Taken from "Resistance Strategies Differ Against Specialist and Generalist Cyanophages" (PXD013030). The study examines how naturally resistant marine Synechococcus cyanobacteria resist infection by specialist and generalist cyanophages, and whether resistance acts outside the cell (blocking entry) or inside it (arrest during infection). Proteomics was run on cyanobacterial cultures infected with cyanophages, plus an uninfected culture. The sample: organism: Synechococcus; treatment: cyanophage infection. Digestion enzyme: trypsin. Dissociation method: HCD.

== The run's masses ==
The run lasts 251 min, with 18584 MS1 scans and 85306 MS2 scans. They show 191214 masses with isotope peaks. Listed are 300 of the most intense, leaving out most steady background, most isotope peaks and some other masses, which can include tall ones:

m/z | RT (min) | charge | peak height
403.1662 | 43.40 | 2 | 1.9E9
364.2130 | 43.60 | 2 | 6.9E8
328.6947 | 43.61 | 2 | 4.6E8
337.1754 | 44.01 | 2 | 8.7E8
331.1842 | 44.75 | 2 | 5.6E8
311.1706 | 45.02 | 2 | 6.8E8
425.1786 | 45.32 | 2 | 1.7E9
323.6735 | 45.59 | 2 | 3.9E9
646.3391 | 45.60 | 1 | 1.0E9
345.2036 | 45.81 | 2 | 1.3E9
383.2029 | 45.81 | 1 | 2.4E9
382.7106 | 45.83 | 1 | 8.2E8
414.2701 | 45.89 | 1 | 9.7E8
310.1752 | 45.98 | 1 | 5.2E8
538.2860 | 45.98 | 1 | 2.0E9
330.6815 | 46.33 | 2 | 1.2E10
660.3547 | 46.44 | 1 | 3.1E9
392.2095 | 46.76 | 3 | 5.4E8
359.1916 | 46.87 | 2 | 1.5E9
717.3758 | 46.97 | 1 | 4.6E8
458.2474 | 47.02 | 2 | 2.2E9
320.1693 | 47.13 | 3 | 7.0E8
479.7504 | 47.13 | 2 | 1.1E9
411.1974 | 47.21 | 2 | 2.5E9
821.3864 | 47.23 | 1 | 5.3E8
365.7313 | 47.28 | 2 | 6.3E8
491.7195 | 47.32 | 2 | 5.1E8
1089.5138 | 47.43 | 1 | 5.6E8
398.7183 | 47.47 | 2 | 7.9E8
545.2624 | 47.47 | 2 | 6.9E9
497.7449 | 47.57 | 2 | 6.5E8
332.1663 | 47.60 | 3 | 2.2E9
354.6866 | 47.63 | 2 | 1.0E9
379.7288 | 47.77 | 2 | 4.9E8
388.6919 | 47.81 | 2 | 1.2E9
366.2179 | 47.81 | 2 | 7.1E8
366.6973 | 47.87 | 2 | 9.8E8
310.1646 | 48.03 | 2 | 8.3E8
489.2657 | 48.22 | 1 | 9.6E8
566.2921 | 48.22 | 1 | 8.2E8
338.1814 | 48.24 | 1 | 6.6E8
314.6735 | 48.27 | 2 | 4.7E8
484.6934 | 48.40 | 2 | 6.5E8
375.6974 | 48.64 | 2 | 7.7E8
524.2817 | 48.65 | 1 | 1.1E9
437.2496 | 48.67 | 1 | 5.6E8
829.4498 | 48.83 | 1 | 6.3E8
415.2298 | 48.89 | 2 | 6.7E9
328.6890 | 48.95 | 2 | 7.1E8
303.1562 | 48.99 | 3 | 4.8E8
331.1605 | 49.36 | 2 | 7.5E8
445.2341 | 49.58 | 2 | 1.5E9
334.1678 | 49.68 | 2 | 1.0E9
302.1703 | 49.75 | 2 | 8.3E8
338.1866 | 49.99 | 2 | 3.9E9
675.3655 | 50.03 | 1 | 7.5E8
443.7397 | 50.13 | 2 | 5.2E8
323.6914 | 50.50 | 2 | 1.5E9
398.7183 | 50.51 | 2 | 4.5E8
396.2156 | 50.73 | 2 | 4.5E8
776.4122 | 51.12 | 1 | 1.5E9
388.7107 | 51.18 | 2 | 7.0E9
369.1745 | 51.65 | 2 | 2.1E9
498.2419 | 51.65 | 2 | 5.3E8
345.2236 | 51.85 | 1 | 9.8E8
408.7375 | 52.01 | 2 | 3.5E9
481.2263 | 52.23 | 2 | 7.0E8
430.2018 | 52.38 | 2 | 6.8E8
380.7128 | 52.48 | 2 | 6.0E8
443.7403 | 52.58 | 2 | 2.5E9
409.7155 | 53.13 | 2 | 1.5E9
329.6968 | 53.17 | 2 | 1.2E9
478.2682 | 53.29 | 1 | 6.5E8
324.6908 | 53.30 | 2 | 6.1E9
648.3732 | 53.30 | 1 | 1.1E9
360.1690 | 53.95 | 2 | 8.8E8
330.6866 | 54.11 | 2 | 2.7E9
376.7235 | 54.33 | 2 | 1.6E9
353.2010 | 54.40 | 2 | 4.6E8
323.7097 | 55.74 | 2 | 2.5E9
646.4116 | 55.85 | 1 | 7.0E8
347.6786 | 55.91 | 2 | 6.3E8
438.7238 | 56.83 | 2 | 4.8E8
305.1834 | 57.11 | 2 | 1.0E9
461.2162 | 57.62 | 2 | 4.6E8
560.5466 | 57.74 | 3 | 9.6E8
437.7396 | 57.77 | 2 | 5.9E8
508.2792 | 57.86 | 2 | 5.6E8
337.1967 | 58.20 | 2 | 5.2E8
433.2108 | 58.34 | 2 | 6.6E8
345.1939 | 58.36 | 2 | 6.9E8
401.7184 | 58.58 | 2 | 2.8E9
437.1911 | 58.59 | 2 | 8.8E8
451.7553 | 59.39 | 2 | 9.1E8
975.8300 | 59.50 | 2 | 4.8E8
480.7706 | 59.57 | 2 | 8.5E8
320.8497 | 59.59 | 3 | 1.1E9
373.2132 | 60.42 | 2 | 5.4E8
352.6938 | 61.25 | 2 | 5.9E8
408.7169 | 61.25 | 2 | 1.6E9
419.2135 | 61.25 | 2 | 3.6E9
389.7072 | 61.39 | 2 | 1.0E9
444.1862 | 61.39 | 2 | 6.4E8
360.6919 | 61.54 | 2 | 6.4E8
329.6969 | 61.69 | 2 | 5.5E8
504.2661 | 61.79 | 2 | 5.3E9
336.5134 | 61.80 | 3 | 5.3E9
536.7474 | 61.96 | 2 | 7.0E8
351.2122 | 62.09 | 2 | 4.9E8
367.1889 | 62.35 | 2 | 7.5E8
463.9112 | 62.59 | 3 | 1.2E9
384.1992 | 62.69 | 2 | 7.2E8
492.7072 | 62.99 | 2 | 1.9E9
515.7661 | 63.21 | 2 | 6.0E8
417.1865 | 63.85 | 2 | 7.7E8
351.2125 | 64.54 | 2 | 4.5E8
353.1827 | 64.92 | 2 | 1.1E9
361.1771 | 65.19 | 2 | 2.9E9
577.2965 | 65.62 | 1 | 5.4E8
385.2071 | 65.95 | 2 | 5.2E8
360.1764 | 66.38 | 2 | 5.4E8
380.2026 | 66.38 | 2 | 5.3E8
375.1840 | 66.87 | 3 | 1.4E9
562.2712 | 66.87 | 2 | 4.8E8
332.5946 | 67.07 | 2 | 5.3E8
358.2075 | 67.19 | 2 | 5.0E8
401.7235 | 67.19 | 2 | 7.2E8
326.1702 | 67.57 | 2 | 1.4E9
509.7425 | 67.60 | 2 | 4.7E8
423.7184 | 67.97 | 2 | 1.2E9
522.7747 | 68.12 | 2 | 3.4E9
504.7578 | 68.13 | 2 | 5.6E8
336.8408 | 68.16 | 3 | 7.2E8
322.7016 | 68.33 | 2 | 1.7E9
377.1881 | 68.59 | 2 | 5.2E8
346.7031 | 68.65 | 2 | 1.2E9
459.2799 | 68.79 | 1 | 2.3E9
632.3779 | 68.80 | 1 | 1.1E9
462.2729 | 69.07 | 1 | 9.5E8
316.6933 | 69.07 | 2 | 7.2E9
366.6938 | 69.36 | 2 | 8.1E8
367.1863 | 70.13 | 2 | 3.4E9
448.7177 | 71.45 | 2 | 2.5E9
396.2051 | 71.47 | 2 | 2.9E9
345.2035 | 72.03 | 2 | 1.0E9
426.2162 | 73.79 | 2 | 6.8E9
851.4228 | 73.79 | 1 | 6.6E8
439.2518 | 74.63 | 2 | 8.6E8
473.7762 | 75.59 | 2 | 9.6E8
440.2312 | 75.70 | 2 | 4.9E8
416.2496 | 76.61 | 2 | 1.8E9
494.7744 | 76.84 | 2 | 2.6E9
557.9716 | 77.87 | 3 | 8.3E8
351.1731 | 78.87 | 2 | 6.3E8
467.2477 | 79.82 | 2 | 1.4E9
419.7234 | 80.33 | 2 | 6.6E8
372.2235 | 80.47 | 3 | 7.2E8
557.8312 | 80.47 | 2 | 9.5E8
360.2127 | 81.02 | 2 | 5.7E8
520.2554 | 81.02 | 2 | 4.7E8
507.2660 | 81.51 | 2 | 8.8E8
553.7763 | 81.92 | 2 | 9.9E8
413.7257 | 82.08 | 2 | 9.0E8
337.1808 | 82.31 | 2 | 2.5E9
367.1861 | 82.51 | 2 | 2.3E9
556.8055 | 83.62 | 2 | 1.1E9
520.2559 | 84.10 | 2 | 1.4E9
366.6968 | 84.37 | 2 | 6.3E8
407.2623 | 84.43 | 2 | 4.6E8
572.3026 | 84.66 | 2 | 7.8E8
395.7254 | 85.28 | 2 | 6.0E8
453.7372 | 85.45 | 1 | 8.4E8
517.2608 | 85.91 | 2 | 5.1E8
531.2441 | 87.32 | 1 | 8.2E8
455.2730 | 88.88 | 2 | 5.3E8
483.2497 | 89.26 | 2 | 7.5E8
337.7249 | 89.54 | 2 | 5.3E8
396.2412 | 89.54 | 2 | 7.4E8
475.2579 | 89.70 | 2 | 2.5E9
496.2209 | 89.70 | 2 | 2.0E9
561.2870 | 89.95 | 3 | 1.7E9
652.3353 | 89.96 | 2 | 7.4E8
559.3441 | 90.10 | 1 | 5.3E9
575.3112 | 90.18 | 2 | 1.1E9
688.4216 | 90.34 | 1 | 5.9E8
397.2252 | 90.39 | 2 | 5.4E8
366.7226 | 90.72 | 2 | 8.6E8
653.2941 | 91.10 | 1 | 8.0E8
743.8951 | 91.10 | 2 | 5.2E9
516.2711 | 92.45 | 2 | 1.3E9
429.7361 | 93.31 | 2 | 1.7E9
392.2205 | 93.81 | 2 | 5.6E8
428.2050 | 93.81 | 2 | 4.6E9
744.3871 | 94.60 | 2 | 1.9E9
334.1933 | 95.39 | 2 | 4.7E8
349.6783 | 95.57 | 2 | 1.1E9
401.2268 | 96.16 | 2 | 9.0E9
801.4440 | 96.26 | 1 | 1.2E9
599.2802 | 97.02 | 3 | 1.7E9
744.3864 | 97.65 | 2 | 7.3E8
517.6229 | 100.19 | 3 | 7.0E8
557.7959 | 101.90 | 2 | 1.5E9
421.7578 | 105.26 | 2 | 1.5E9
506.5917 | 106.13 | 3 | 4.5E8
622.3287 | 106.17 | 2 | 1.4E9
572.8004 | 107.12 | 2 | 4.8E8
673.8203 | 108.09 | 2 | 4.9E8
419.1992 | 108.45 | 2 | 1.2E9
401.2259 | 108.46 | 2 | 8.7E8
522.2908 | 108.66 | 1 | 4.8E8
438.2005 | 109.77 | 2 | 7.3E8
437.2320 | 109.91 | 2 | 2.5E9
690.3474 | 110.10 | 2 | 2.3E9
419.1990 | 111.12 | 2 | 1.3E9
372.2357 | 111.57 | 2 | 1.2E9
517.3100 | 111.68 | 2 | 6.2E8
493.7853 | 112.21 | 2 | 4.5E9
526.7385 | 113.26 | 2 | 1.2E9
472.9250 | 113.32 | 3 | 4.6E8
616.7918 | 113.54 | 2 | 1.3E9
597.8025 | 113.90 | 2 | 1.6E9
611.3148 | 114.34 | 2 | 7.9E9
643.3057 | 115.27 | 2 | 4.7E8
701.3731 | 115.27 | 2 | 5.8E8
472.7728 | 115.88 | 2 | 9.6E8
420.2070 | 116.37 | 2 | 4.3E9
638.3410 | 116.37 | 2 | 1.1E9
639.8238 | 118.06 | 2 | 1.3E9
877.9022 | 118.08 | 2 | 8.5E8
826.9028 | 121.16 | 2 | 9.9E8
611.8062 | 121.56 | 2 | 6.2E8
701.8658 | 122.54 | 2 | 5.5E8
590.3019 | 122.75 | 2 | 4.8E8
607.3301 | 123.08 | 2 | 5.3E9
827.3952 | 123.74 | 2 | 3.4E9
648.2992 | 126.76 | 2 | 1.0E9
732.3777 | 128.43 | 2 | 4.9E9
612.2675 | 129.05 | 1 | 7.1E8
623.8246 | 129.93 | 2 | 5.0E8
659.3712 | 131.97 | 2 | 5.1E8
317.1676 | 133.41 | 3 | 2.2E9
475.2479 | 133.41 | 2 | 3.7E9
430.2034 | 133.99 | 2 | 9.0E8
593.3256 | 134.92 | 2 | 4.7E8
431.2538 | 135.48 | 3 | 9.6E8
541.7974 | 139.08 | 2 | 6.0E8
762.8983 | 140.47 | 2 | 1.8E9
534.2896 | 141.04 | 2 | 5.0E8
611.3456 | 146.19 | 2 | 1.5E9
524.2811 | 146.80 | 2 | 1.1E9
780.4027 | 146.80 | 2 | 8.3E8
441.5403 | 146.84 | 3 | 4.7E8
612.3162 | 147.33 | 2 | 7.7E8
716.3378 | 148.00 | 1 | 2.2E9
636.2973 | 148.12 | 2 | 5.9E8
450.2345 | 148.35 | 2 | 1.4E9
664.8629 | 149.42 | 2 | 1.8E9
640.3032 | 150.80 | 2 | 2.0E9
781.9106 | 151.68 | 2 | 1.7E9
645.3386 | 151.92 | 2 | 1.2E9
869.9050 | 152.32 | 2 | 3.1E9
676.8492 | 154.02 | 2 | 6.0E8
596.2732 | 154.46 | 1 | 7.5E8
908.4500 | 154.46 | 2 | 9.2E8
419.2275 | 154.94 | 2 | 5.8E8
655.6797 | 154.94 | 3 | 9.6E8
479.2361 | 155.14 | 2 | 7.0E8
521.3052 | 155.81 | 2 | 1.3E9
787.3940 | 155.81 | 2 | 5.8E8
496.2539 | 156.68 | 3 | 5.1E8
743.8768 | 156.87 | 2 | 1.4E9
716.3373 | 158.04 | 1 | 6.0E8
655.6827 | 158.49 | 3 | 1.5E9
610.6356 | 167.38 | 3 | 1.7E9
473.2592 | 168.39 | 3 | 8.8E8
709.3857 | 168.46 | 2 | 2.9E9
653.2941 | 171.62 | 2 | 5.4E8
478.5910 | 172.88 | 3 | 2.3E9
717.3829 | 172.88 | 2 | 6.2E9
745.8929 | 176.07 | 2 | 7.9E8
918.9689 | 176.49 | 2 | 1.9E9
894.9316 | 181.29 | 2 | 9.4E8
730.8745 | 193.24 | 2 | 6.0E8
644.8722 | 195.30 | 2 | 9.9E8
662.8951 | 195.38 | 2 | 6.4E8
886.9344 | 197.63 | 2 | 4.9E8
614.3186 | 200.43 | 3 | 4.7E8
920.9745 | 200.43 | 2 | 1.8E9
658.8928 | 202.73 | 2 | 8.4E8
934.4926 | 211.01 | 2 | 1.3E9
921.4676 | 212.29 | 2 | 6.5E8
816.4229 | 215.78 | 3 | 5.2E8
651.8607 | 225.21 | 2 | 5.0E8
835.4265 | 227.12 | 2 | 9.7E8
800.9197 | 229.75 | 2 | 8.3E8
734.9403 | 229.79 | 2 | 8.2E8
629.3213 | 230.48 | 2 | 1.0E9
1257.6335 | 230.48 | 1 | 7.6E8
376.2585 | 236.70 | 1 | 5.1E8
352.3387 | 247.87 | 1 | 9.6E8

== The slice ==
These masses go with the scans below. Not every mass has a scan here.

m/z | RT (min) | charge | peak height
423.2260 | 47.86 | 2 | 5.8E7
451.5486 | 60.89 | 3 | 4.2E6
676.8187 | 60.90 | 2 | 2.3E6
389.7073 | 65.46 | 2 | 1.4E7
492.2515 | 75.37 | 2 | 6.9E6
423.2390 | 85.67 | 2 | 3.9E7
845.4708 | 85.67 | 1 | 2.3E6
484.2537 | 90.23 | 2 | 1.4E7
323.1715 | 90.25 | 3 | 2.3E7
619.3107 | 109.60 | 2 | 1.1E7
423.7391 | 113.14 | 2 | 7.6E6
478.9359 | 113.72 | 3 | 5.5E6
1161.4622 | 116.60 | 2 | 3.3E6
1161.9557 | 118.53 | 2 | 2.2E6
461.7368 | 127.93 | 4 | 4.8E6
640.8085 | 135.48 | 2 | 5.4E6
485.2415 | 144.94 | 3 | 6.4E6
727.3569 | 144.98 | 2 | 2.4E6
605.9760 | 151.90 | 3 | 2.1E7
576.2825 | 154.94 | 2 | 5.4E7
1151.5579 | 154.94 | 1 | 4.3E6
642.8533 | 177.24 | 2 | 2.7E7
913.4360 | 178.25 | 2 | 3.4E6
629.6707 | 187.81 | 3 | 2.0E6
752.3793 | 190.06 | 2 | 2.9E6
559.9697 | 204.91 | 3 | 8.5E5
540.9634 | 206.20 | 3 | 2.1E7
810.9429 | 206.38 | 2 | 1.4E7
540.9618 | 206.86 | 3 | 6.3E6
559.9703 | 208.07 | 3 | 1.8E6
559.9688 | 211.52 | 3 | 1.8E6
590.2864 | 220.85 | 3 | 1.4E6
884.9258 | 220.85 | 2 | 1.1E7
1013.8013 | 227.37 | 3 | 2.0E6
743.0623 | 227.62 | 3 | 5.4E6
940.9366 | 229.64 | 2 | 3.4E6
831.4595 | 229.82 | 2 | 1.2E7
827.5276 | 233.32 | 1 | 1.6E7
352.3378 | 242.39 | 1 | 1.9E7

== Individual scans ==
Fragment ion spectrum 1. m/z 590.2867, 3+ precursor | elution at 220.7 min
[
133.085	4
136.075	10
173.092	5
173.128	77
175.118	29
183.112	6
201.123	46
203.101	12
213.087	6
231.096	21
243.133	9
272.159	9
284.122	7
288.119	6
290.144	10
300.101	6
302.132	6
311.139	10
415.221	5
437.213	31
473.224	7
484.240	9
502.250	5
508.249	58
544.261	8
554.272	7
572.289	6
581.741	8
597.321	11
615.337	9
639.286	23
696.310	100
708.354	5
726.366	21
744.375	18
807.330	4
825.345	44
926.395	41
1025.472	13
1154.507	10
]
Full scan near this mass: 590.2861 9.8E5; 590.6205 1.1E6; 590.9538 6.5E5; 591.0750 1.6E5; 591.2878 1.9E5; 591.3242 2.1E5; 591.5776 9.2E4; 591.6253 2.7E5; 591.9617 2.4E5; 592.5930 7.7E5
Identified fragments:
175.118,y1
290.144,y2
437.213,y3
508.249,y4
639.286,y5
696.310,y6
825.345,y7
926.395,y8
1025.472,y9
1154.507,y10
201.123,b2
272.159,b3
502.250,b5
615.337,b6
744.375,b7
311.139,y5-H2O 2+
183.112,b2-H2O
484.240,b5-H2O
597.321,b6-H2O
726.366,b7-H2O
173.128,a2
173.092,int. AT
203.101,int. TE-CO
213.087,int. TE-H2O
231.096,int. TE
243.133,int. EL
284.122,int. ATE-H2O
288.119,int. TEG
302.132,int. ATE
473.224,int. TELE
Call: SLATELEVTEGMAFDR [99%]

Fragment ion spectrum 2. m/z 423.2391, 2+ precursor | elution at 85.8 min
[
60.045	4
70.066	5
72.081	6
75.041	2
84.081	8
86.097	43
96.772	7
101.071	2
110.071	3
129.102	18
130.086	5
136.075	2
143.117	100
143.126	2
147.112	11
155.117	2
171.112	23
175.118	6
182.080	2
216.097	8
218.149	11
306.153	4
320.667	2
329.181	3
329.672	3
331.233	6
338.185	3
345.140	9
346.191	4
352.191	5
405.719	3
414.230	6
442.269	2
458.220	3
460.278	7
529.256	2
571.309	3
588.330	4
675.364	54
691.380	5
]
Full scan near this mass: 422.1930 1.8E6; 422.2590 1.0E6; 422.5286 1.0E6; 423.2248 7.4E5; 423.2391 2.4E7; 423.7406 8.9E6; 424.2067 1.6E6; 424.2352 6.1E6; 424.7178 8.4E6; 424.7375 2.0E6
Identified fragments:
147.112,y1
218.149,y2
331.233,y3
460.278,y4
588.330,y5
675.364,y6
338.185,y6 2+
171.112,b2
129.102,y1-H2O
130.086,y1-NH3
571.309,y5-NH3
329.181,y6-H2O 2+
329.672,y6-NH3 2+
143.117,a2
414.230,p-H2O 2+
216.097,int. SQ
345.140,int. SQE
458.220,int. LSQE
60.045,Imm-S
84.081,Imm-K-NH3
86.097,Imm-L/I
101.071,Imm-Q
Call: GLSQEIAK [99%]

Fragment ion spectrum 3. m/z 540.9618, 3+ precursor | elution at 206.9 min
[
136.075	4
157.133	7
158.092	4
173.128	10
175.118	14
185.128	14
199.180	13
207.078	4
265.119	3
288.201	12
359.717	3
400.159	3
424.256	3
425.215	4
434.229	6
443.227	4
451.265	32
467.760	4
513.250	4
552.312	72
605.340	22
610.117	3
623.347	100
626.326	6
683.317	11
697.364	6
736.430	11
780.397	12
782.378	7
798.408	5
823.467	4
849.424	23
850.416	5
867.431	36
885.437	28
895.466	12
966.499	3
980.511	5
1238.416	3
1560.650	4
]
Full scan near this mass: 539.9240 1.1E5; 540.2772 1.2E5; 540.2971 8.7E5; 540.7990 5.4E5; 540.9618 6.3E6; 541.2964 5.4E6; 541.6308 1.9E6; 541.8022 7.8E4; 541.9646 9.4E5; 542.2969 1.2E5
Identified fragments:
175.118,y1
288.201,y2
451.265,y3
552.312,y4
623.347,y5
736.430,y6
823.467,y7
626.326,b5
697.364,b6
798.408,b7
885.437,b8
443.227,b8 2+
158.092,y1-NH3
605.340,y5-H2O
359.717,y6-H2O 2+
780.397,b7-H2O
867.431,b8-H2O
980.511,b9-H2O
199.180,a2
157.133,int. IA-CO
185.128,int. IA
400.159,int. DHF
136.075,Imm-Y
Call: LLDHFATSIATYLR [99%]

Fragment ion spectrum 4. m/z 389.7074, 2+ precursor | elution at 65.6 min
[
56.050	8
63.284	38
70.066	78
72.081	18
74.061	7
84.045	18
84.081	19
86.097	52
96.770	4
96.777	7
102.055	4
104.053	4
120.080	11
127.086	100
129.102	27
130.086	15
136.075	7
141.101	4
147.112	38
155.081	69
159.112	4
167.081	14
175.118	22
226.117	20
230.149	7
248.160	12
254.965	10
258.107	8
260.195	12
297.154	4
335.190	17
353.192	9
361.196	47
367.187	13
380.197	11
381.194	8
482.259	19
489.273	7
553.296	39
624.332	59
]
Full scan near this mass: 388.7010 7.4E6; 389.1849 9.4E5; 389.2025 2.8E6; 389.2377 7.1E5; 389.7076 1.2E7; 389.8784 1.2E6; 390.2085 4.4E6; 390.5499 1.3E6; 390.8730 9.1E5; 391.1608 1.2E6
Identified fragments:
147.112,y1
248.160,y2
335.190,y3
482.259,y4
553.296,y5
624.332,y6
361.196,y7 2+
155.081,b2
226.117,b3
297.154,b4
129.102,y1-H2O
130.086,y1-NH3
230.149,y2-H2O
127.086,a2
381.194,p-NH3 2+
70.066,Imm-P
74.061,Imm-T
84.081,Imm-K-NH3
120.080,Imm-F
Call: GPAAFSTK [99%]

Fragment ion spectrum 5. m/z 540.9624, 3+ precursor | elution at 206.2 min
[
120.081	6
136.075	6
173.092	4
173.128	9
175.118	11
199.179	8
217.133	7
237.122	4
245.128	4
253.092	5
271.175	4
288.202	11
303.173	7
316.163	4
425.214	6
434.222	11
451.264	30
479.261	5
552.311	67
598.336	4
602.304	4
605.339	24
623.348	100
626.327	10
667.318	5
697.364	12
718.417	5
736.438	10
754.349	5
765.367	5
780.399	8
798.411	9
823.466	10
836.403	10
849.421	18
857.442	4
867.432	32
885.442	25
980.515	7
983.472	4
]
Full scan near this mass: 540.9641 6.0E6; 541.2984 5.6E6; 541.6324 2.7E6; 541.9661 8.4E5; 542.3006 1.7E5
Same precursor as scan 3. Recurring here: that scan's b8, y1, y2, y3, y4, y5, y6 and y7.
Identified fragments:
175.118,y1
288.202,y2
451.264,y3
552.311,y4
623.348,y5
736.438,y6
823.466,y7
479.261,b4
626.327,b5
697.364,b6
798.411,b7
885.442,b8
271.175,y2-NH3
605.339,y5-H2O
303.173,y5-H2O 2+
718.417,y6-H2O
780.399,b7-H2O
867.432,b8-H2O
434.222,b8-H2O 2+
980.515,b9-H2O
199.179,a2
598.336,a5
857.442,a8
173.092,int. AT
253.092,int. DH
120.081,Imm-F
136.075,Imm-Y
Call: LLDHFATSIATYLR [99%]

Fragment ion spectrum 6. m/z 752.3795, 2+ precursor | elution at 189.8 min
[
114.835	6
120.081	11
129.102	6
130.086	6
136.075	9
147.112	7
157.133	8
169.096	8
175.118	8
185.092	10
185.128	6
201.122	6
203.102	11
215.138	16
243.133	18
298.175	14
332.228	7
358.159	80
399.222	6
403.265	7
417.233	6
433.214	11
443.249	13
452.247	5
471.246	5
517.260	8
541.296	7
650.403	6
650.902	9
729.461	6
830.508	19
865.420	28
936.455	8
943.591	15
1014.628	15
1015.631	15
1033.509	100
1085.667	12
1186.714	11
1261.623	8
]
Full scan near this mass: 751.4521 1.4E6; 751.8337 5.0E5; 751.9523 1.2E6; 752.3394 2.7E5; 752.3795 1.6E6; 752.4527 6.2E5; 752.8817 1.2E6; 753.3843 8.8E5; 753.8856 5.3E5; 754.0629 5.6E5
Identified fragments:
175.118,y1
865.420,y7
433.214,y7 2+
936.455,y8
1033.509,y9
517.260,y9 2+
1261.623,y11
243.133,b2
358.159,b3
471.246,b4
215.138,a2
443.249,a4
169.096,int. PA
136.075,Imm-Y
Call: LEDLPAPAMDYLR [99%]

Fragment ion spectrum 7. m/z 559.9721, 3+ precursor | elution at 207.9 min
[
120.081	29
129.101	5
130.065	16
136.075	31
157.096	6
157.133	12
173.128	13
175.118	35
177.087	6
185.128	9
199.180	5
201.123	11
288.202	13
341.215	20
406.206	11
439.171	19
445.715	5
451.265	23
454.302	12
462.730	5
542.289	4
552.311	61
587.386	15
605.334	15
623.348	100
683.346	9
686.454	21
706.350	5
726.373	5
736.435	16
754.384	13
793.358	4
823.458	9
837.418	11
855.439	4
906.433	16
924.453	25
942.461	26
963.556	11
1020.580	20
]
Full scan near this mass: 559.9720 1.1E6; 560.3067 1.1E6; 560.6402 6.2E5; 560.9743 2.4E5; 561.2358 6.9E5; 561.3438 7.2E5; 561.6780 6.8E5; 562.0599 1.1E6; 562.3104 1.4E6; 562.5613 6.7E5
Identified fragments:
175.118,y1
288.202,y2
451.265,y3
552.311,y4
623.348,y5
736.435,y6
823.458,y7
726.373,y12 2+
683.346,b5
754.384,b6
855.439,b7
942.461,b8
605.334,y5-H2O
837.418,b7-H2O
924.453,b8-H2O
462.730,b8-H2O 2+
199.180,a2
157.133,int. IA-CO
173.128,int. SI-CO
185.128,int. IA
201.123,int. SI
120.081,Imm-F
136.075,Imm-Y
Call: LLDH[+57.0215]FATSIATYLR [40%] / [+57.0215]-LLDHFATSIATYLR [20%] / LLD[+57.0215]HFATSIATYLR [10%]
Too few site-determining ions to place the modification firmly.

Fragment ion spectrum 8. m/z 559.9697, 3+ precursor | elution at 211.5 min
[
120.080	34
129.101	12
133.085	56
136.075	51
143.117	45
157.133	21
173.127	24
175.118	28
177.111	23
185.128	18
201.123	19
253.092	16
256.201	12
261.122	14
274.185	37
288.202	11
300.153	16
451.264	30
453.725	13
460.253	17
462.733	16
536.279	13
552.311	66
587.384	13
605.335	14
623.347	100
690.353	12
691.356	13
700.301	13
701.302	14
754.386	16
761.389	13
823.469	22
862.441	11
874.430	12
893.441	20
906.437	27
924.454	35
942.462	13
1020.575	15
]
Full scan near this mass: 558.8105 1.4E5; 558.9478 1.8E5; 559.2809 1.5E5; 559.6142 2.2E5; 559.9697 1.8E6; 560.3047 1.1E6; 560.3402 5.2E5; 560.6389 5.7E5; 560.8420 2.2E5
Identified fragments:
175.118,y1
288.202,y2
451.264,y3
552.311,y4
623.347,y5
823.469,y7
536.279,b4
754.386,b6
942.462,b8
605.335,y5-H2O
924.454,b8-H2O
462.733,b8-H2O 2+
143.117,a1
256.201,a2
157.133,int. IA-CO
173.127,int. SI-CO
185.128,int. IA
201.123,int. SI
253.092,int. DH
120.080,Imm-F
136.075,Imm-Y
Call: [+57.0215]-LLDHFATSIATYLR [40%] / LLDH[+57.0215]FATSIATYLR [25%] / LLD[+57.0215]HFATSIATYLR [5%]
Too few site-determining ions to place the modification firmly.

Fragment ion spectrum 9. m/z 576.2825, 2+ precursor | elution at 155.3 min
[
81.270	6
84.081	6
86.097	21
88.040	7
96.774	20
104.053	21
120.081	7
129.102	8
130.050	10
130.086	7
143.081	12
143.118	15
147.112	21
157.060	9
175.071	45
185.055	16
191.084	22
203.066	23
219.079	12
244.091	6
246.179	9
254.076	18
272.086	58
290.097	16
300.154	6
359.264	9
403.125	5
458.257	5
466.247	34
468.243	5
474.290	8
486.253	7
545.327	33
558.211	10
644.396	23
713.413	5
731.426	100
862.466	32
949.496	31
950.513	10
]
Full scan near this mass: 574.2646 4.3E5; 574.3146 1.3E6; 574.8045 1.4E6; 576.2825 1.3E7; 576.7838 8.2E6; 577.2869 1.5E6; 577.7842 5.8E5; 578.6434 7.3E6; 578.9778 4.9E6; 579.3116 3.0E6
Identified fragments:
147.112,y1
246.179,y2
359.264,y3
474.290,y4
545.327,y5
644.396,y6
731.426,y7
862.466,y8
949.496,y9
203.066,b2
290.097,b3
129.102,y1-H2O
130.086,y1-NH3
713.413,y7-H2O
466.247,y9-H2O 2+
185.055,b2-H2O
272.086,b3-H2O
403.125,b4-H2O
88.040,a1
175.071,a2
191.084,int. SM-CO
219.079,int. SM
300.154,int. ADL
84.081,Imm-K-NH3
86.097,Imm-L/I
104.053,Imm-M
Call: DSSMSVADLVK [99%]

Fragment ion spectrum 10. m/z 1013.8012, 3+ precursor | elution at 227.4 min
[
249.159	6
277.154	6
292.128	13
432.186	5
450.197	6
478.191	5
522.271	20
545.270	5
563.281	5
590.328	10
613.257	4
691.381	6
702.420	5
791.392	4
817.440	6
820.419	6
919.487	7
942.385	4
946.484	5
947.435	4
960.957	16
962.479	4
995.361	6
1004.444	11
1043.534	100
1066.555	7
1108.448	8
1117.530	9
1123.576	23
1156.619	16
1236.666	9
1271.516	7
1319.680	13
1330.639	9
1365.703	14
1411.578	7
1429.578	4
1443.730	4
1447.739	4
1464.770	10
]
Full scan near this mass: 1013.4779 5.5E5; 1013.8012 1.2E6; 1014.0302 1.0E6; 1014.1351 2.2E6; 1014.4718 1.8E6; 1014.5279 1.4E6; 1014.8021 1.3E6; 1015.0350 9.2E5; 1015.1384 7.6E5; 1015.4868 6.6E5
Identified fragments: no assignments
Call: unknown

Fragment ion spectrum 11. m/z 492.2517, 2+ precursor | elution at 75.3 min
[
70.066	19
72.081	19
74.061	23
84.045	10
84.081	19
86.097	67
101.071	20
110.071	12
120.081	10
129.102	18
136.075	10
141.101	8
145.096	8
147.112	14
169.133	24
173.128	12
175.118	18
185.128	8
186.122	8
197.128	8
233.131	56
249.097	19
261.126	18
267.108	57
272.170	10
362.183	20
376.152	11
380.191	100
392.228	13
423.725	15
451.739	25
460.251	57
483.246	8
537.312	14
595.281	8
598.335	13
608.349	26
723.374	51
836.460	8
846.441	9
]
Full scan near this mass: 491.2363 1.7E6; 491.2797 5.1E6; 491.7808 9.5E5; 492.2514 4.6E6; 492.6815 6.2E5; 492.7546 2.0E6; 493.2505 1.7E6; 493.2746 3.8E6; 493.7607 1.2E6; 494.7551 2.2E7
Identified fragments:
147.112,y1
537.312,y4
608.349,y5
723.374,y6
836.460,y7
261.126,b2
376.152,b3
129.102,y1-H2O
197.128,b2-CH4SO
233.131,a2
460.251,p-CH4SO 2+
483.246,p-H2O 2+
84.081,Imm-K-NH3
86.097,Imm-L/I
120.081,Imm-F
Call: M[+15.9949]LDAFSRK [99%]

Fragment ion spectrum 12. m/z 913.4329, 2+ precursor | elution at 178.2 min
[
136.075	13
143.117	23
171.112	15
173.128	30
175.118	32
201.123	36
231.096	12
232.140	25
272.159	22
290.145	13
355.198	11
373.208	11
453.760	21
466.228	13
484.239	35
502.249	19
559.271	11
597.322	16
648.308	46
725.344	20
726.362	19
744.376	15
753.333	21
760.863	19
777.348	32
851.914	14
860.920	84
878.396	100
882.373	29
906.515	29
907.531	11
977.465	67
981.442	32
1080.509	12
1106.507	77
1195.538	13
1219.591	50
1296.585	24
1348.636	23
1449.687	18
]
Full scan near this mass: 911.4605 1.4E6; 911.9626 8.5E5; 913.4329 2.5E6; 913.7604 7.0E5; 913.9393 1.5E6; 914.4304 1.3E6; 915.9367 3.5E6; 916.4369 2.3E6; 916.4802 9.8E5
Compared with scan 1, this peptide measures about 57.01 Da heavier. Shared peaks include scan 1's b2, b3, b5, b7, y1 and y2. Moved by the same mass: scan 1's y6 to 753.333, y7 to 882.373.
Identified fragments:
175.118,y1
290.145,y2
753.333,y6
882.373,y7
201.123,b2
272.159,b3
373.208,b4
502.249,b5
744.376,b7
355.198,b4-H2O
484.239,b5-H2O
597.322,b6-H2O
726.362,b7-H2O
173.128,a2
Call: SLATELEVTEGM[+57.0215]AFDR [65%]

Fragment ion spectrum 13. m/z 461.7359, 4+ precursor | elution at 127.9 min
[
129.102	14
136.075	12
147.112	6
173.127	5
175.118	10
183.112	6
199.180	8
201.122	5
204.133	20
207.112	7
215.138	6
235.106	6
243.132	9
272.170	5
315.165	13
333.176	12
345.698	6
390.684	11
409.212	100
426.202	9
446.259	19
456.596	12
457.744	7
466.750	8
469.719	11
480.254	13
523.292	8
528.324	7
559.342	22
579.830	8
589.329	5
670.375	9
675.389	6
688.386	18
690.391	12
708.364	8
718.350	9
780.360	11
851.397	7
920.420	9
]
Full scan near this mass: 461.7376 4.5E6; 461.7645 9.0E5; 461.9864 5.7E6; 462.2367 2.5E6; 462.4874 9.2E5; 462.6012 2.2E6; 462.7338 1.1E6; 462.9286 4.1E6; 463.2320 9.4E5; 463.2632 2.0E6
Identified fragments: no assignments
Call: unknown

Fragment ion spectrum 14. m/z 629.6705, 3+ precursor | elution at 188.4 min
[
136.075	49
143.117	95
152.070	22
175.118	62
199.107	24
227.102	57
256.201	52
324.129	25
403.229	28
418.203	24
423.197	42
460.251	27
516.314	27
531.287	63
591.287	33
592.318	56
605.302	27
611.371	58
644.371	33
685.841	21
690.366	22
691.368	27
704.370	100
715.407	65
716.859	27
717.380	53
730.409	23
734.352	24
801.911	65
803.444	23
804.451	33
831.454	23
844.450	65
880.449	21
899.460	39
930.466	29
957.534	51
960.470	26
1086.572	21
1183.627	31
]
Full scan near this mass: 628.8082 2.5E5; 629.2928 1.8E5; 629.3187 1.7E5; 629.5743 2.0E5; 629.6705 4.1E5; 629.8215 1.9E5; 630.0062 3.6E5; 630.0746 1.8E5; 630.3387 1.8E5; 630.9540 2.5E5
Identified fragments:
175.118,y1
403.229,y3
516.314,y4
644.371,y5
715.407,y6
844.450,y7
957.534,y8
1086.572,y9
1183.627,y10
592.318,y10 2+
324.129,b3
423.197,b4
591.287,b6
704.370,b7
930.466,b9
199.107,int. PE-CO
227.102,int. PE
Call: GHEVPALPELEAQIVER [99%]

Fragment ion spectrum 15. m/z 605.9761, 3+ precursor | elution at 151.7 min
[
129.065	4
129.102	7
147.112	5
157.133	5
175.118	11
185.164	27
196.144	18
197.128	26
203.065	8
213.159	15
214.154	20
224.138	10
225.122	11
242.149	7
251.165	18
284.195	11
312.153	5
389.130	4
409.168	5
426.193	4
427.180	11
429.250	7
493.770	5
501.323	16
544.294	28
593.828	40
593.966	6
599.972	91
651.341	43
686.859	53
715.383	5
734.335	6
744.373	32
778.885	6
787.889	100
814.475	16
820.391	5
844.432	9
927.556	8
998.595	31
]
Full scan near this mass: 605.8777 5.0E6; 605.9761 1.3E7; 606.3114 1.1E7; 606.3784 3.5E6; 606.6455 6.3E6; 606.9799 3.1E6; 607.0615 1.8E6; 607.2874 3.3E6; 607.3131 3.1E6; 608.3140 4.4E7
Identified fragments:
175.118,y1
501.323,y4
251.165,y4 2+
429.250,y7 2+
493.770,y8 2+
544.294,y9 2+
593.828,y10 2+
651.341,y11 2+
686.859,y12 2+
744.373,y13 2+
787.889,y14 2+
844.432,y15 2+
242.149,b2
778.885,y14-H2O 2+
224.138,b2-H2O
225.122,b2-NH3
312.153,b3-NH3
426.193,b4-H2O
427.180,b4-NH3
214.154,a2
599.972,p-H2O 3+
203.065,int. SD
389.130,int. SDAD
Call: QLSDADVTEQIDGLRR [99%]

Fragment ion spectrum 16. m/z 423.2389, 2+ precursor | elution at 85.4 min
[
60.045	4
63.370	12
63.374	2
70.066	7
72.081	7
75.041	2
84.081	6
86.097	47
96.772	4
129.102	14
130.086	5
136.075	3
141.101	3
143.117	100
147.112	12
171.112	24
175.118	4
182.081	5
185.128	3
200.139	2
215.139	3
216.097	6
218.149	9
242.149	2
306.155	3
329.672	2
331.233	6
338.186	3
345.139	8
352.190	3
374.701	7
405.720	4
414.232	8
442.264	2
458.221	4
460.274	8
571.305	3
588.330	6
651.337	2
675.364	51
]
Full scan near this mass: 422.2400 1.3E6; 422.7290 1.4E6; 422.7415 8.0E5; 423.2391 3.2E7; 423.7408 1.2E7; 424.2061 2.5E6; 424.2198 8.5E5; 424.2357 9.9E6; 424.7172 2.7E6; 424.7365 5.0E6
Same precursor as scan 2 and at about the same time. Recurring here: that scan's b2, y1, y2, y3, y4, y5, y6 and y6 2+.
Identified fragments:
147.112,y1
218.149,y2
331.233,y3
460.274,y4
588.330,y5
675.364,y6
338.186,y6 2+
171.112,b2
129.102,y1-H2O
130.086,y1-NH3
200.139,y2-H2O
442.264,y4-H2O
571.305,y5-NH3
329.672,y6-NH3 2+
143.117,a2
414.232,p-H2O 2+
185.128,int. IA
216.097,int. SQ
345.139,int. SQE
458.221,int. LSQE
60.045,Imm-S
84.081,Imm-K-NH3
86.097,Imm-L/I
Call: GLSQEIAK [99%]

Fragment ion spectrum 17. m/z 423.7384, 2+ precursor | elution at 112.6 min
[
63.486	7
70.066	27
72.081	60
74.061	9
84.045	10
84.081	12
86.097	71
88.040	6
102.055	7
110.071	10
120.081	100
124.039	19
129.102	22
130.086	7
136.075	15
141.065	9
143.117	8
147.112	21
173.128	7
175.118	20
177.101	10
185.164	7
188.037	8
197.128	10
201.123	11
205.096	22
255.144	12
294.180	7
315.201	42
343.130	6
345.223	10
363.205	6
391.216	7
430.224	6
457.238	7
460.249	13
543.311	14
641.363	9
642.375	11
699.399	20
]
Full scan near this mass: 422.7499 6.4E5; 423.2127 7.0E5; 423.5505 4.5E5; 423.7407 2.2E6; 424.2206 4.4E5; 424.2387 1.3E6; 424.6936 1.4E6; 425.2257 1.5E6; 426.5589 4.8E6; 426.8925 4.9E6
Identified fragments:
175.118,y1
201.123,b2
430.224,b4
173.128,a2
74.061,Imm-T
84.045,Imm-E-H2O
86.097,Imm-L/I
102.055,Imm-E
Call: SLTQELR [20%] / SKVDIER [10%]
More than one peptide fits the precursor and some of the fragments.

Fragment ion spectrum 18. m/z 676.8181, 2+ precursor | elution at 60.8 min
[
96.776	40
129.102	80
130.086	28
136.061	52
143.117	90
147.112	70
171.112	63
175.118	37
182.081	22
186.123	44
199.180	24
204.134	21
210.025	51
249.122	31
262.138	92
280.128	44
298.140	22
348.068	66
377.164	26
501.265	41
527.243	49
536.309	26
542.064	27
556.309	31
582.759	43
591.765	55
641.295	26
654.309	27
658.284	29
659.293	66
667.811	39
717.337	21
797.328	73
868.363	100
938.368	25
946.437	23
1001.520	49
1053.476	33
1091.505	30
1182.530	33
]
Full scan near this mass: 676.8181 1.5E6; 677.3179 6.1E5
Identified fragments:
147.112,y1
262.138,y2
377.164,y3
797.328,y7
868.363,y8
1053.476,y9
527.243,y9 2+
1182.530,y10
591.765,y10 2+
641.295,y11 2+
171.112,b2
556.309,b5
1091.505,b10
129.102,y1-H2O
130.086,y1-NH3
582.759,y10-H2O 2+
143.117,a2
667.811,p-H2O 2+
249.122,int. TF
Call: AVEK[+57.0215]AGTFDDDK [90%]

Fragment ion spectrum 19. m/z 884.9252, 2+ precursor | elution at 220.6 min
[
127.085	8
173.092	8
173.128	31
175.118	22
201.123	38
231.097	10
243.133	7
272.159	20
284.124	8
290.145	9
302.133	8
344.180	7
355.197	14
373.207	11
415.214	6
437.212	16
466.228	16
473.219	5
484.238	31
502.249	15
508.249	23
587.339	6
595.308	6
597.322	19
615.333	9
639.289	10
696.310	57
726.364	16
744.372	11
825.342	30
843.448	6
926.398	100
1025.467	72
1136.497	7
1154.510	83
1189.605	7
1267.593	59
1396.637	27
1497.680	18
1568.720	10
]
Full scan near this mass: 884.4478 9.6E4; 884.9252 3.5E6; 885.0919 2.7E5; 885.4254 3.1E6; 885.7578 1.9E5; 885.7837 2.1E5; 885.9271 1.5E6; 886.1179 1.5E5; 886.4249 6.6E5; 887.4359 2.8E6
Same neutral mass as scan 1, in a different charge state and at about the same time. Shared peaks include scan 1's y2, y3, y4, y5, y6, y8, y9 and y10.
Identified fragments:
175.118,y1
290.145,y2
437.212,y3
508.249,y4
639.289,y5
696.310,y6
926.398,y8
1025.467,y9
1154.510,y10
1267.593,y11
1396.637,y12
1497.680,y13
1568.720,y14
201.123,b2
272.159,b3
373.207,b4
502.249,b5
615.333,b6
744.372,b7
843.448,b8
1136.497,y10-H2O
355.197,b4-H2O
484.238,b5-H2O
597.322,b6-H2O
726.364,b7-H2O
173.128,a2
587.339,a6
173.092,int. AT
231.097,int. TE
243.133,int. EL
284.124,int. ATE-H2O
302.133,int. ATE
344.180,int. TEL
415.214,int. LATE
473.219,int. TELE
Call: SLATELEVTEGMAFDR [99%]

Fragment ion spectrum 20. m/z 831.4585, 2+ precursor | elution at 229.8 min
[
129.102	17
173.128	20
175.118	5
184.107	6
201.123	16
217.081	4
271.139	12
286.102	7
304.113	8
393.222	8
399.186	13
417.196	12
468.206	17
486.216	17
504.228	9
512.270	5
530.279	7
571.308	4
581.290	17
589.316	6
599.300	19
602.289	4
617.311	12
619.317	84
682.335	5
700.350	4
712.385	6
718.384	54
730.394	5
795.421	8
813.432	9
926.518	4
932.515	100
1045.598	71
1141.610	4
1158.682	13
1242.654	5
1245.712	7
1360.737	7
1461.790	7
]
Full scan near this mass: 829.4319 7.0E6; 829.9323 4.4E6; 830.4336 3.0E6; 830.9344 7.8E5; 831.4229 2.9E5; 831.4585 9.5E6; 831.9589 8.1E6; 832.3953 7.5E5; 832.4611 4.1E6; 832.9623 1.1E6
Identified fragments:
175.118,y1
393.222,y3
619.317,y5
718.384,y6
932.515,y8
1045.598,y9
1158.682,y10
1245.712,y11
1360.737,y12
1461.790,y13
201.123,b2
417.196,b4
504.228,b5
617.311,b6
730.394,b7
602.289,y5-NH3
399.186,b4-H2O
486.216,b5-H2O
599.300,b6-H2O
712.385,b7-H2O
813.432,b8-H2O
926.518,b9-H2O
173.128,a2
589.316,a6
217.081,int. TD
286.102,int. TDS-H2O
304.113,int. TDS
Call: SITDSLITLVPEAFR [99%]

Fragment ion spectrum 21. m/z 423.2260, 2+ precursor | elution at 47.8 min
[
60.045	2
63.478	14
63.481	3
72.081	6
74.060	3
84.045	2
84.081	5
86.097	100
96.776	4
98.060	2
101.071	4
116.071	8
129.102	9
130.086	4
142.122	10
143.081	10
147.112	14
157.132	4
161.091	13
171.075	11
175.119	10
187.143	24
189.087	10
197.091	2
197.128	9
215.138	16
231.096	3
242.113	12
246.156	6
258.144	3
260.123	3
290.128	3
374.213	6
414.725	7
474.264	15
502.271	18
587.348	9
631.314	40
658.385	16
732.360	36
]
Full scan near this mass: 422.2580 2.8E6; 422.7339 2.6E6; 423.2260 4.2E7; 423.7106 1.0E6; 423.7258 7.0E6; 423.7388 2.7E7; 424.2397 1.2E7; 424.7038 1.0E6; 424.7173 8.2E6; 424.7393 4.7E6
Identified fragments:
175.119,y1
246.156,y2
374.213,y3
502.271,y4
631.314,y5
732.360,y6
215.138,b2
197.128,b2-H2O
187.143,a2
231.096,int. TE
74.060,Imm-T
84.045,Imm-E-H2O
86.097,Imm-L/I
101.071,Imm-Q
Call: ITEQQAR [98%]
Likely co-fragmented peptide: STAIAQQK, charge 2, m/z 423.74; its peaks: y1 147.112, b2 189.087, b3 260.123, y4 474.264, y5 587.348, y6 658.385

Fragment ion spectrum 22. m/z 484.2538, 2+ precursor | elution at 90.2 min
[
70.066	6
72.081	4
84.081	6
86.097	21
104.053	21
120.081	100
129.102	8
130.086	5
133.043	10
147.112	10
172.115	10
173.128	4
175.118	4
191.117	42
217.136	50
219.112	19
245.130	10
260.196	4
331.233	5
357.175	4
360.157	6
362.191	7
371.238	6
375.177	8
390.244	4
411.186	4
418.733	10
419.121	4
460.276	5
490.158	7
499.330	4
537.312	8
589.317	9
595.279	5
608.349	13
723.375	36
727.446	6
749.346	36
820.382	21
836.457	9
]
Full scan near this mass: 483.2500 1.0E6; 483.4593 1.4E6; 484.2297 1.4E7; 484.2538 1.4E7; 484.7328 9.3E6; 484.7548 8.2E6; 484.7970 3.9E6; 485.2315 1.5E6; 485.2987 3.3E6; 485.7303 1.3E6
Relative to scan 11, the neutral mass is about 16.00 Da lighter. Shared peaks include that scan's y1, y4, y5, y6 and y7. Moved by the same mass: that scan's b2 to 245.130, b3 to 360.157.
Identified fragments:
147.112,y1
390.244,y3
537.312,y4
608.349,y5
723.375,y6
362.191,y6 2+
836.457,y7
418.733,y7 2+
245.130,b2
360.157,b3
129.102,y1-H2O
130.086,y1-NH3
217.136,a2
191.117,int. AF-CO
219.112,int. AF
84.081,Imm-K-NH3
86.097,Imm-L/I
104.053,Imm-M
120.081,Imm-F
Call: MLDAFSRK [99%]

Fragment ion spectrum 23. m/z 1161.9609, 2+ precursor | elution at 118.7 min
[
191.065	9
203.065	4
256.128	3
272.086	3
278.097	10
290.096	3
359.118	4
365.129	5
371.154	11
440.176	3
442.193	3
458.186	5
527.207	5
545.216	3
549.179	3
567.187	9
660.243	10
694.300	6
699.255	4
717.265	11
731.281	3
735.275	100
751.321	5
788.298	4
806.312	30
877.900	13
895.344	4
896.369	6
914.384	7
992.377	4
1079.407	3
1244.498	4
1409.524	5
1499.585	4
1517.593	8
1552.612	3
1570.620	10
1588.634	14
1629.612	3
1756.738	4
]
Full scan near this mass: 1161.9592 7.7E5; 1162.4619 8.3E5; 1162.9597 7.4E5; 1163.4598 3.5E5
Identified fragments:
191.065,y2
278.097,y3
365.129,y4
567.187,y6
735.275,y8
806.312,y9
992.377,y11
1079.407,y12
1409.524,y15
1629.612,y17
694.300,b7
751.321,b8
914.384,b9
1244.498,b12
1517.593,b15
1588.634,b16
549.179,y6-H2O
717.265,y8-H2O
788.298,y9-H2O
896.369,b9-H2O
1499.585,b15-H2O
1570.620,b16-H2O
203.065,int. DS
256.128,int. PAS
272.086,int. DSS-H2O
290.096,int. DSS
371.154,int. PASD
458.186,int. PASDS
545.216,int. PASDSS
Call: YADSSGLGYSQDSGEAPASDSSN[+0.9840]G [85%]

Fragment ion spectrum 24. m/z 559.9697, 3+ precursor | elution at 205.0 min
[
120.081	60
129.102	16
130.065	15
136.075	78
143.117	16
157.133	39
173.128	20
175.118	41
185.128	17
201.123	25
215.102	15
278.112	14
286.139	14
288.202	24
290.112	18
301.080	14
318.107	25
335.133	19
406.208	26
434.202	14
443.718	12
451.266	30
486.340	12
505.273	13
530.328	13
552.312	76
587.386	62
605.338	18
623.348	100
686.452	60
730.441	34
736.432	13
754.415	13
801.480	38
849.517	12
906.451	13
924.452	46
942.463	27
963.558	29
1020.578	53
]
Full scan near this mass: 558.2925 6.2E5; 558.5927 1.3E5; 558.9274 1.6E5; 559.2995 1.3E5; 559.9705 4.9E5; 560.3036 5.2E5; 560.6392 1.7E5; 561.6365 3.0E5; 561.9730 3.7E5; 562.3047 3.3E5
Identified fragments:
175.118,y1
288.202,y2
451.266,y3
552.312,y4
623.348,y5
736.432,y6
942.463,b8
605.338,y5-H2O
924.452,b8-H2O
143.117,a1
157.133,int. IA-CO
173.128,int. SI-CO
185.128,int. IA
201.123,int. SI
120.081,Imm-F
136.075,Imm-Y
Call: [+57.0215]-LLDHFATSIATYLR [20%] / LLDH[+57.0215]FATSIATYLR [15%]
Too few site-determining ions to place the modification firmly.

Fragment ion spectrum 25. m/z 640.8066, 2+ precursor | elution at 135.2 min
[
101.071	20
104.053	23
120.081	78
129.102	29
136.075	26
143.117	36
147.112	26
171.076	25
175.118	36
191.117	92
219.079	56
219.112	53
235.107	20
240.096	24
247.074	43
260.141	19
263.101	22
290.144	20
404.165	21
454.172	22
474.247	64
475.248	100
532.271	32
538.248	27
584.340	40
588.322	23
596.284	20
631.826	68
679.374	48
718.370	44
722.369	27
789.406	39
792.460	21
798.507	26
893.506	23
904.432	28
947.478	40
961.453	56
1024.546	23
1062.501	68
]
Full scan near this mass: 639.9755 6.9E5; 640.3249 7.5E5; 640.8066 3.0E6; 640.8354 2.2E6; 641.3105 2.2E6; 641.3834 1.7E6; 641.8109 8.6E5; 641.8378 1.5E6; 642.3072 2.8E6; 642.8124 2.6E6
Identified fragments:
175.118,y1
290.144,y2
532.271,y4
718.370,y6
789.406,y7
904.432,y8
961.453,y9
1062.501,y10
219.112,b2
596.284,y11-H2O 2+
191.117,a2
120.081,Imm-F
Call: AFTGDASVLEDR [99%]

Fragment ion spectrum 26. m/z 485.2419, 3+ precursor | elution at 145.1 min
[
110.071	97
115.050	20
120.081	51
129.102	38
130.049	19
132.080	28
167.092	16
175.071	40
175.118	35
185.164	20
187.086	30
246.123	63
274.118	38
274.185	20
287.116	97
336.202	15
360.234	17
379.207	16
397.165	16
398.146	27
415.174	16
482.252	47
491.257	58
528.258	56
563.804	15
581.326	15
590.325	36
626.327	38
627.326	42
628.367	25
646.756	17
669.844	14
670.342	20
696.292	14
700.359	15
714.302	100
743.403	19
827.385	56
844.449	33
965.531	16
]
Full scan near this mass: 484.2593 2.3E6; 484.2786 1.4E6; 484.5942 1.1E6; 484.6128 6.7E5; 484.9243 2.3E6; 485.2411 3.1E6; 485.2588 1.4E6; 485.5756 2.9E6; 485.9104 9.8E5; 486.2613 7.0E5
Identified fragments:
287.116,y2
415.174,y3
528.258,y4
627.326,y5
626.327,y10 2+
669.844,y11 2+
714.302,b6
827.385,b7
397.165,y3-H2O
398.146,y3-NH3
696.292,b6-H2O
175.071,a2
379.207,int. LQH
110.071,Imm-H
670.342,y11 2+ isotope
Call: DSERPEIVLQHM [99%]

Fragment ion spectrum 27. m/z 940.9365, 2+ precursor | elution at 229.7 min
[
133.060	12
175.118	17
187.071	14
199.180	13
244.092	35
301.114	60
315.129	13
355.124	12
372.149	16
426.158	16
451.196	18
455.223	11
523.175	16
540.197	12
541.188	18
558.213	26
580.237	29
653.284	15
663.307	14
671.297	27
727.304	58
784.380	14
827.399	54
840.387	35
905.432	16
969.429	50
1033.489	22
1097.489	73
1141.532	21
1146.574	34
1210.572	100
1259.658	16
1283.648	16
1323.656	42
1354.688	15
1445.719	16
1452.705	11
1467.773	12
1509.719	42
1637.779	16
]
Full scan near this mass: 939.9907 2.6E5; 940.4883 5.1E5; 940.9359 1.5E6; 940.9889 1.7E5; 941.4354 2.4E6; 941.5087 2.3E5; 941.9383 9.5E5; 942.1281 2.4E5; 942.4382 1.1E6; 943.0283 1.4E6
Identified fragments:
175.118,y1
451.196,y3
580.237,y4
727.304,y5
840.387,y6
969.429,y7
1097.489,y8
1210.572,y9
1323.656,y10
1452.705,y11
1509.719,y12
1637.779,y14
244.092,b2
301.114,b3
372.149,b4
558.213,b6
671.297,b7
784.380,b8
663.307,y5-CH4SO
905.432,y7-CH4SO
1033.489,y8-CH4SO
1146.574,y9-CH4SO
1259.658,y10-CH4SO
1445.719,y12-CH4SO
355.124,b4-NH3
541.188,b6-NH3
653.284,b7-H2O
187.071,int. GE
315.129,int. GAGE
Call: DQGAGEILQEIFEM[+15.9949]ER [99%]

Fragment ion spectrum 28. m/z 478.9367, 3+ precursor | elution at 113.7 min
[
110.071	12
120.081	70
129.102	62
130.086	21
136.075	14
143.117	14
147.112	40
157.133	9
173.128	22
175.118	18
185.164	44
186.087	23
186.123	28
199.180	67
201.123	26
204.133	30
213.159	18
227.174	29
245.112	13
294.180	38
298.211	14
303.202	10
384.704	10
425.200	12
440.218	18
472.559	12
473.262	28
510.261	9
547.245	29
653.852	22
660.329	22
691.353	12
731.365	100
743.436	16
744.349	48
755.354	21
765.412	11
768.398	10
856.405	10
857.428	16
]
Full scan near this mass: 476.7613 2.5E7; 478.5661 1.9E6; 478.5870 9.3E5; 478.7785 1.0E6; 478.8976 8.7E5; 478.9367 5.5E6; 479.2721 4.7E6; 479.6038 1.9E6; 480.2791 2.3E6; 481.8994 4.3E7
Identified fragments:
147.112,y1
204.133,y2
303.202,y3
765.412,y7
653.852,y12 2+
186.123,b2
510.261,b9 2+
129.102,y1-H2O
130.086,y1-NH3
473.262,p-NH3 3+
120.081,Imm-F
Call: KGIDK[+57.0215]ASDFLVGK [55%] / KGID[+57.0215]KASDFLVGK [10%] / K[+57.0215]GIDKASDFLVGK [5%]
Too few site-determining ions to place the modification firmly.

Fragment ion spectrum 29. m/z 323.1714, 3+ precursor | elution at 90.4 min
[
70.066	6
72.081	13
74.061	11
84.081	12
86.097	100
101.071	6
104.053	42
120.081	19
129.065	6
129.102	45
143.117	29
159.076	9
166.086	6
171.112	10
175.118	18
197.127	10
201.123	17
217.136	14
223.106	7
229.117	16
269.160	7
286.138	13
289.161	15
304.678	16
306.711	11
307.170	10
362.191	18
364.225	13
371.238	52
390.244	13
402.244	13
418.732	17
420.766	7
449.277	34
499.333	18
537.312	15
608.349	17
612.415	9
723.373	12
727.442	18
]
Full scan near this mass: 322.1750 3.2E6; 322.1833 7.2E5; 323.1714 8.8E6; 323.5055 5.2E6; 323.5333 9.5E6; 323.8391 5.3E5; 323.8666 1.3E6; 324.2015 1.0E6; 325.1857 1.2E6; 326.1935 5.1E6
The same neutral mass as scan 22, at another charge and at about the same time. Recurring here: scan 22's y3, y4, y5, y6, y6 2+ and y7 2+.
Identified fragments:
74.061,y1 2+
390.244,y3
537.312,y4
269.160,y4 2+
608.349,y5
304.678,y5 2+
723.373,y6
362.191,y6 2+
418.732,y7 2+
129.102,y1-H2O
217.136,a2
201.123,int. LD-CO
229.117,int. LD
84.081,Imm-K-NH3
86.097,Imm-L/I
104.053,Imm-M
120.081,Imm-F
Call: MLDAFSRK [99%]

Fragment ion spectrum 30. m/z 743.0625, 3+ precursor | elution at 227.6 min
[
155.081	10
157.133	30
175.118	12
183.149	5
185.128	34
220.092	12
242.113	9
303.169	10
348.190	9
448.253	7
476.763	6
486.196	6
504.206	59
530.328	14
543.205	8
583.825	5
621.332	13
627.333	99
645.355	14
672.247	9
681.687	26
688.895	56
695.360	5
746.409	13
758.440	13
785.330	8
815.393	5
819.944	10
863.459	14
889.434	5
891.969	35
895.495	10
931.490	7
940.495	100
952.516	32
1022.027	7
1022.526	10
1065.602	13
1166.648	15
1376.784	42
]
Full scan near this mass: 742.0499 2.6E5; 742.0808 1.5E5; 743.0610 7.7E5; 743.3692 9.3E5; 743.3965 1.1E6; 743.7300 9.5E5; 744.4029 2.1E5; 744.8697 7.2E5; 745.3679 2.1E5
Identified fragments:
175.118,y1
530.328,y4
645.355,y5
758.440,y6
895.495,y7
448.253,y7 2+
952.516,y8
476.763,y8 2+
1065.602,y9
1166.648,y10
583.825,y10 2+
1376.784,y12
688.895,y12 2+
746.409,y13 2+
819.944,y14 2+
863.459,y15 2+
891.969,y16 2+
940.495,y17 2+
627.333,y17 3+
1022.027,y18 2+
681.687,y18 3+
185.128,b2
348.190,b3
931.490,y17-H2O 2+
157.133,a2
155.081,int. PG
242.113,int. PGS
504.206,int. PGSFD
1022.526,y18 2+ isotope
Call: ALYPGSFDPLTLGHLDLIER [99%]

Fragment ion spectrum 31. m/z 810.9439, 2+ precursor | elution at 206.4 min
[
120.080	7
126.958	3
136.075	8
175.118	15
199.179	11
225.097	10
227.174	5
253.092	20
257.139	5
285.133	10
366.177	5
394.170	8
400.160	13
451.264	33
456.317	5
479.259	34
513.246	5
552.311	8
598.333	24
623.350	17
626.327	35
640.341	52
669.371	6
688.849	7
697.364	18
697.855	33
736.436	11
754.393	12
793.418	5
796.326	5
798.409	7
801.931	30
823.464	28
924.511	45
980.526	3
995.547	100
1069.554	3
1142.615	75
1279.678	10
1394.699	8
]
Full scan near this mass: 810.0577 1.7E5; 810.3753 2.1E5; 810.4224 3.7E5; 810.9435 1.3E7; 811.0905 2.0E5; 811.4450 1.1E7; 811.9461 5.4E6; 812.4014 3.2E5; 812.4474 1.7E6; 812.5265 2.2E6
Same neutral mass as scan 5, in a different charge state and at about the same time. Recurring here: scan 5's b6, b7, y1, y3, y4, y5, y6 and y7.
Identified fragments:
175.118,y1
451.264,y3
552.311,y4
623.350,y5
736.436,y6
823.464,y7
924.511,y8
995.547,y9
1142.615,y10
1279.678,y11
640.341,y11 2+
1394.699,y12
697.855,y12 2+
754.393,y13 2+
227.174,b2
479.259,b4
626.327,b5
697.364,b6
798.409,b7
1069.554,b10
688.849,y12-H2O 2+
199.179,a2
598.333,a5
669.371,a6
801.931,p-H2O 2+
225.097,int. DH-CO
253.092,int. DH
257.139,int. HF-CO
285.133,int. HF
366.177,int. LDH
400.160,int. DHF
513.246,int. LDHF
120.080,Imm-F
136.075,Imm-Y
Call: LLDHFATSIATYLR [90%]

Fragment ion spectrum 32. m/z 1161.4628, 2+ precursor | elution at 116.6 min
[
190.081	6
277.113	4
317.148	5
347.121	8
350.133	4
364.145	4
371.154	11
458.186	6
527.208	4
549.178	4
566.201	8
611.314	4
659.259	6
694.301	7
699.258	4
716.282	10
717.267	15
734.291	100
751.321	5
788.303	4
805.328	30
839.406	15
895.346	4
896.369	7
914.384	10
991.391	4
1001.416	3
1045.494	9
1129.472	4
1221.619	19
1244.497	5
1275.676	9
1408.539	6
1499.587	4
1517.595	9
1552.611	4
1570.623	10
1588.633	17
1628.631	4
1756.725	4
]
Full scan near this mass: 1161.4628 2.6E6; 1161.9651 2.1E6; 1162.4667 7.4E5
Compared with scan 23, the neutral mass is about 1.00 Da lighter. The peaks in common include that scan's b7, b8, b9, b12, b15 and b16. Shifted by that mass: scan 23's y6 to 566.201, y8 to 734.291, y9 to 805.328, y11 to 991.391, y15 to 1408.539.
Identified fragments:
190.081,y2
277.113,y3
364.145,y4
566.201,y6
734.291,y8
805.328,y9
991.391,y11
1408.539,y15
1628.631,y17
350.133,b3
694.301,b7
751.321,b8
914.384,b9
1001.416,b10
1129.472,b11
1244.497,b12
1517.595,b15
1588.633,b16
1756.725,b18
347.121,y4-NH3
549.178,y6-NH3
716.282,y8-H2O
717.267,y8-NH3
788.303,y9-NH3
896.369,b9-H2O
1499.587,b15-H2O
1570.623,b16-H2O
371.154,int. PASD
458.186,int. PASDS
Call: YADSSGLGYSQDSGEAPASDSSNG [99%]

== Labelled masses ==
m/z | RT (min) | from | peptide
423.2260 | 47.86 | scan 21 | ITEQQAR
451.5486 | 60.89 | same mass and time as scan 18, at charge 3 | AVEK[+57.0215]AGTFDDDK
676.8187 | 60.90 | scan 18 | AVEK[+57.0215]AGTFDDDK
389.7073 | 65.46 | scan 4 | GPAAFSTK
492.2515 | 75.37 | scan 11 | M[+15.9949]LDAFSRK
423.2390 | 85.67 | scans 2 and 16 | GLSQEIAK
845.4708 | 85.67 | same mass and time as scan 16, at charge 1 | GLSQEIAK
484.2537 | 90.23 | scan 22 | MLDAFSRK
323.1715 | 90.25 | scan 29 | MLDAFSRK
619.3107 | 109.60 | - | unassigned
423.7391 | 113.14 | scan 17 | SLTQELR (only a guess)
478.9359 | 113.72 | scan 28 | KGIDK[+57.0215]ASDFLVGK (uncertain)
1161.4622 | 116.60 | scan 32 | YADSSGLGYSQDSGEAPASDSSNG
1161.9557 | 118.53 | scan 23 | YADSSGLGYSQDSGEAPASDSSN[+0.9840]G
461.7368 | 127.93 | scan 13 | unassigned
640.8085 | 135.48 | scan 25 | AFTGDASVLEDR
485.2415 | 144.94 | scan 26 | DSERPEIVLQHM
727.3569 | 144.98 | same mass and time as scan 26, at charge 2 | DSERPEIVLQHM
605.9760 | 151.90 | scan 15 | QLSDADVTEQIDGLRR
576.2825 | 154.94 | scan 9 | DSSMSVADLVK
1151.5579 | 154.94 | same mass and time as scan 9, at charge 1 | DSSMSVADLVK
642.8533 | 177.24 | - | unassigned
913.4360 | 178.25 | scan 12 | SLATELEVTEGM[+57.0215]AFDR (uncertain)
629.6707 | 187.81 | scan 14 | GHEVPALPELEAQIVER
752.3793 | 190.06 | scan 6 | LEDLPAPAMDYLR
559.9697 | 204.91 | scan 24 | [+57.0215]-LLDHFATSIATYLR (only a guess)
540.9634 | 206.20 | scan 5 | LLDHFATSIATYLR
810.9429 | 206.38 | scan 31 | LLDHFATSIATYLR
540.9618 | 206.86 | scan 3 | LLDHFATSIATYLR
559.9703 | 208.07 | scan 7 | LLDH[+57.0215]FATSIATYLR (only a guess)
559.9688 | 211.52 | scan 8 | [+57.0215]-LLDHFATSIATYLR (only a guess)
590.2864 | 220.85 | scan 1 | SLATELEVTEGMAFDR
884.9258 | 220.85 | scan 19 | SLATELEVTEGMAFDR
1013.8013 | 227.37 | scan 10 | unassigned
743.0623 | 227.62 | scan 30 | ALYPGSFDPLTLGHLDLIER
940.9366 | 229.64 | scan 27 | DQGAGEILQEIFEM[+15.9949]ER
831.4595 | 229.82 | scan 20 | SITDSLITLVPEAFR
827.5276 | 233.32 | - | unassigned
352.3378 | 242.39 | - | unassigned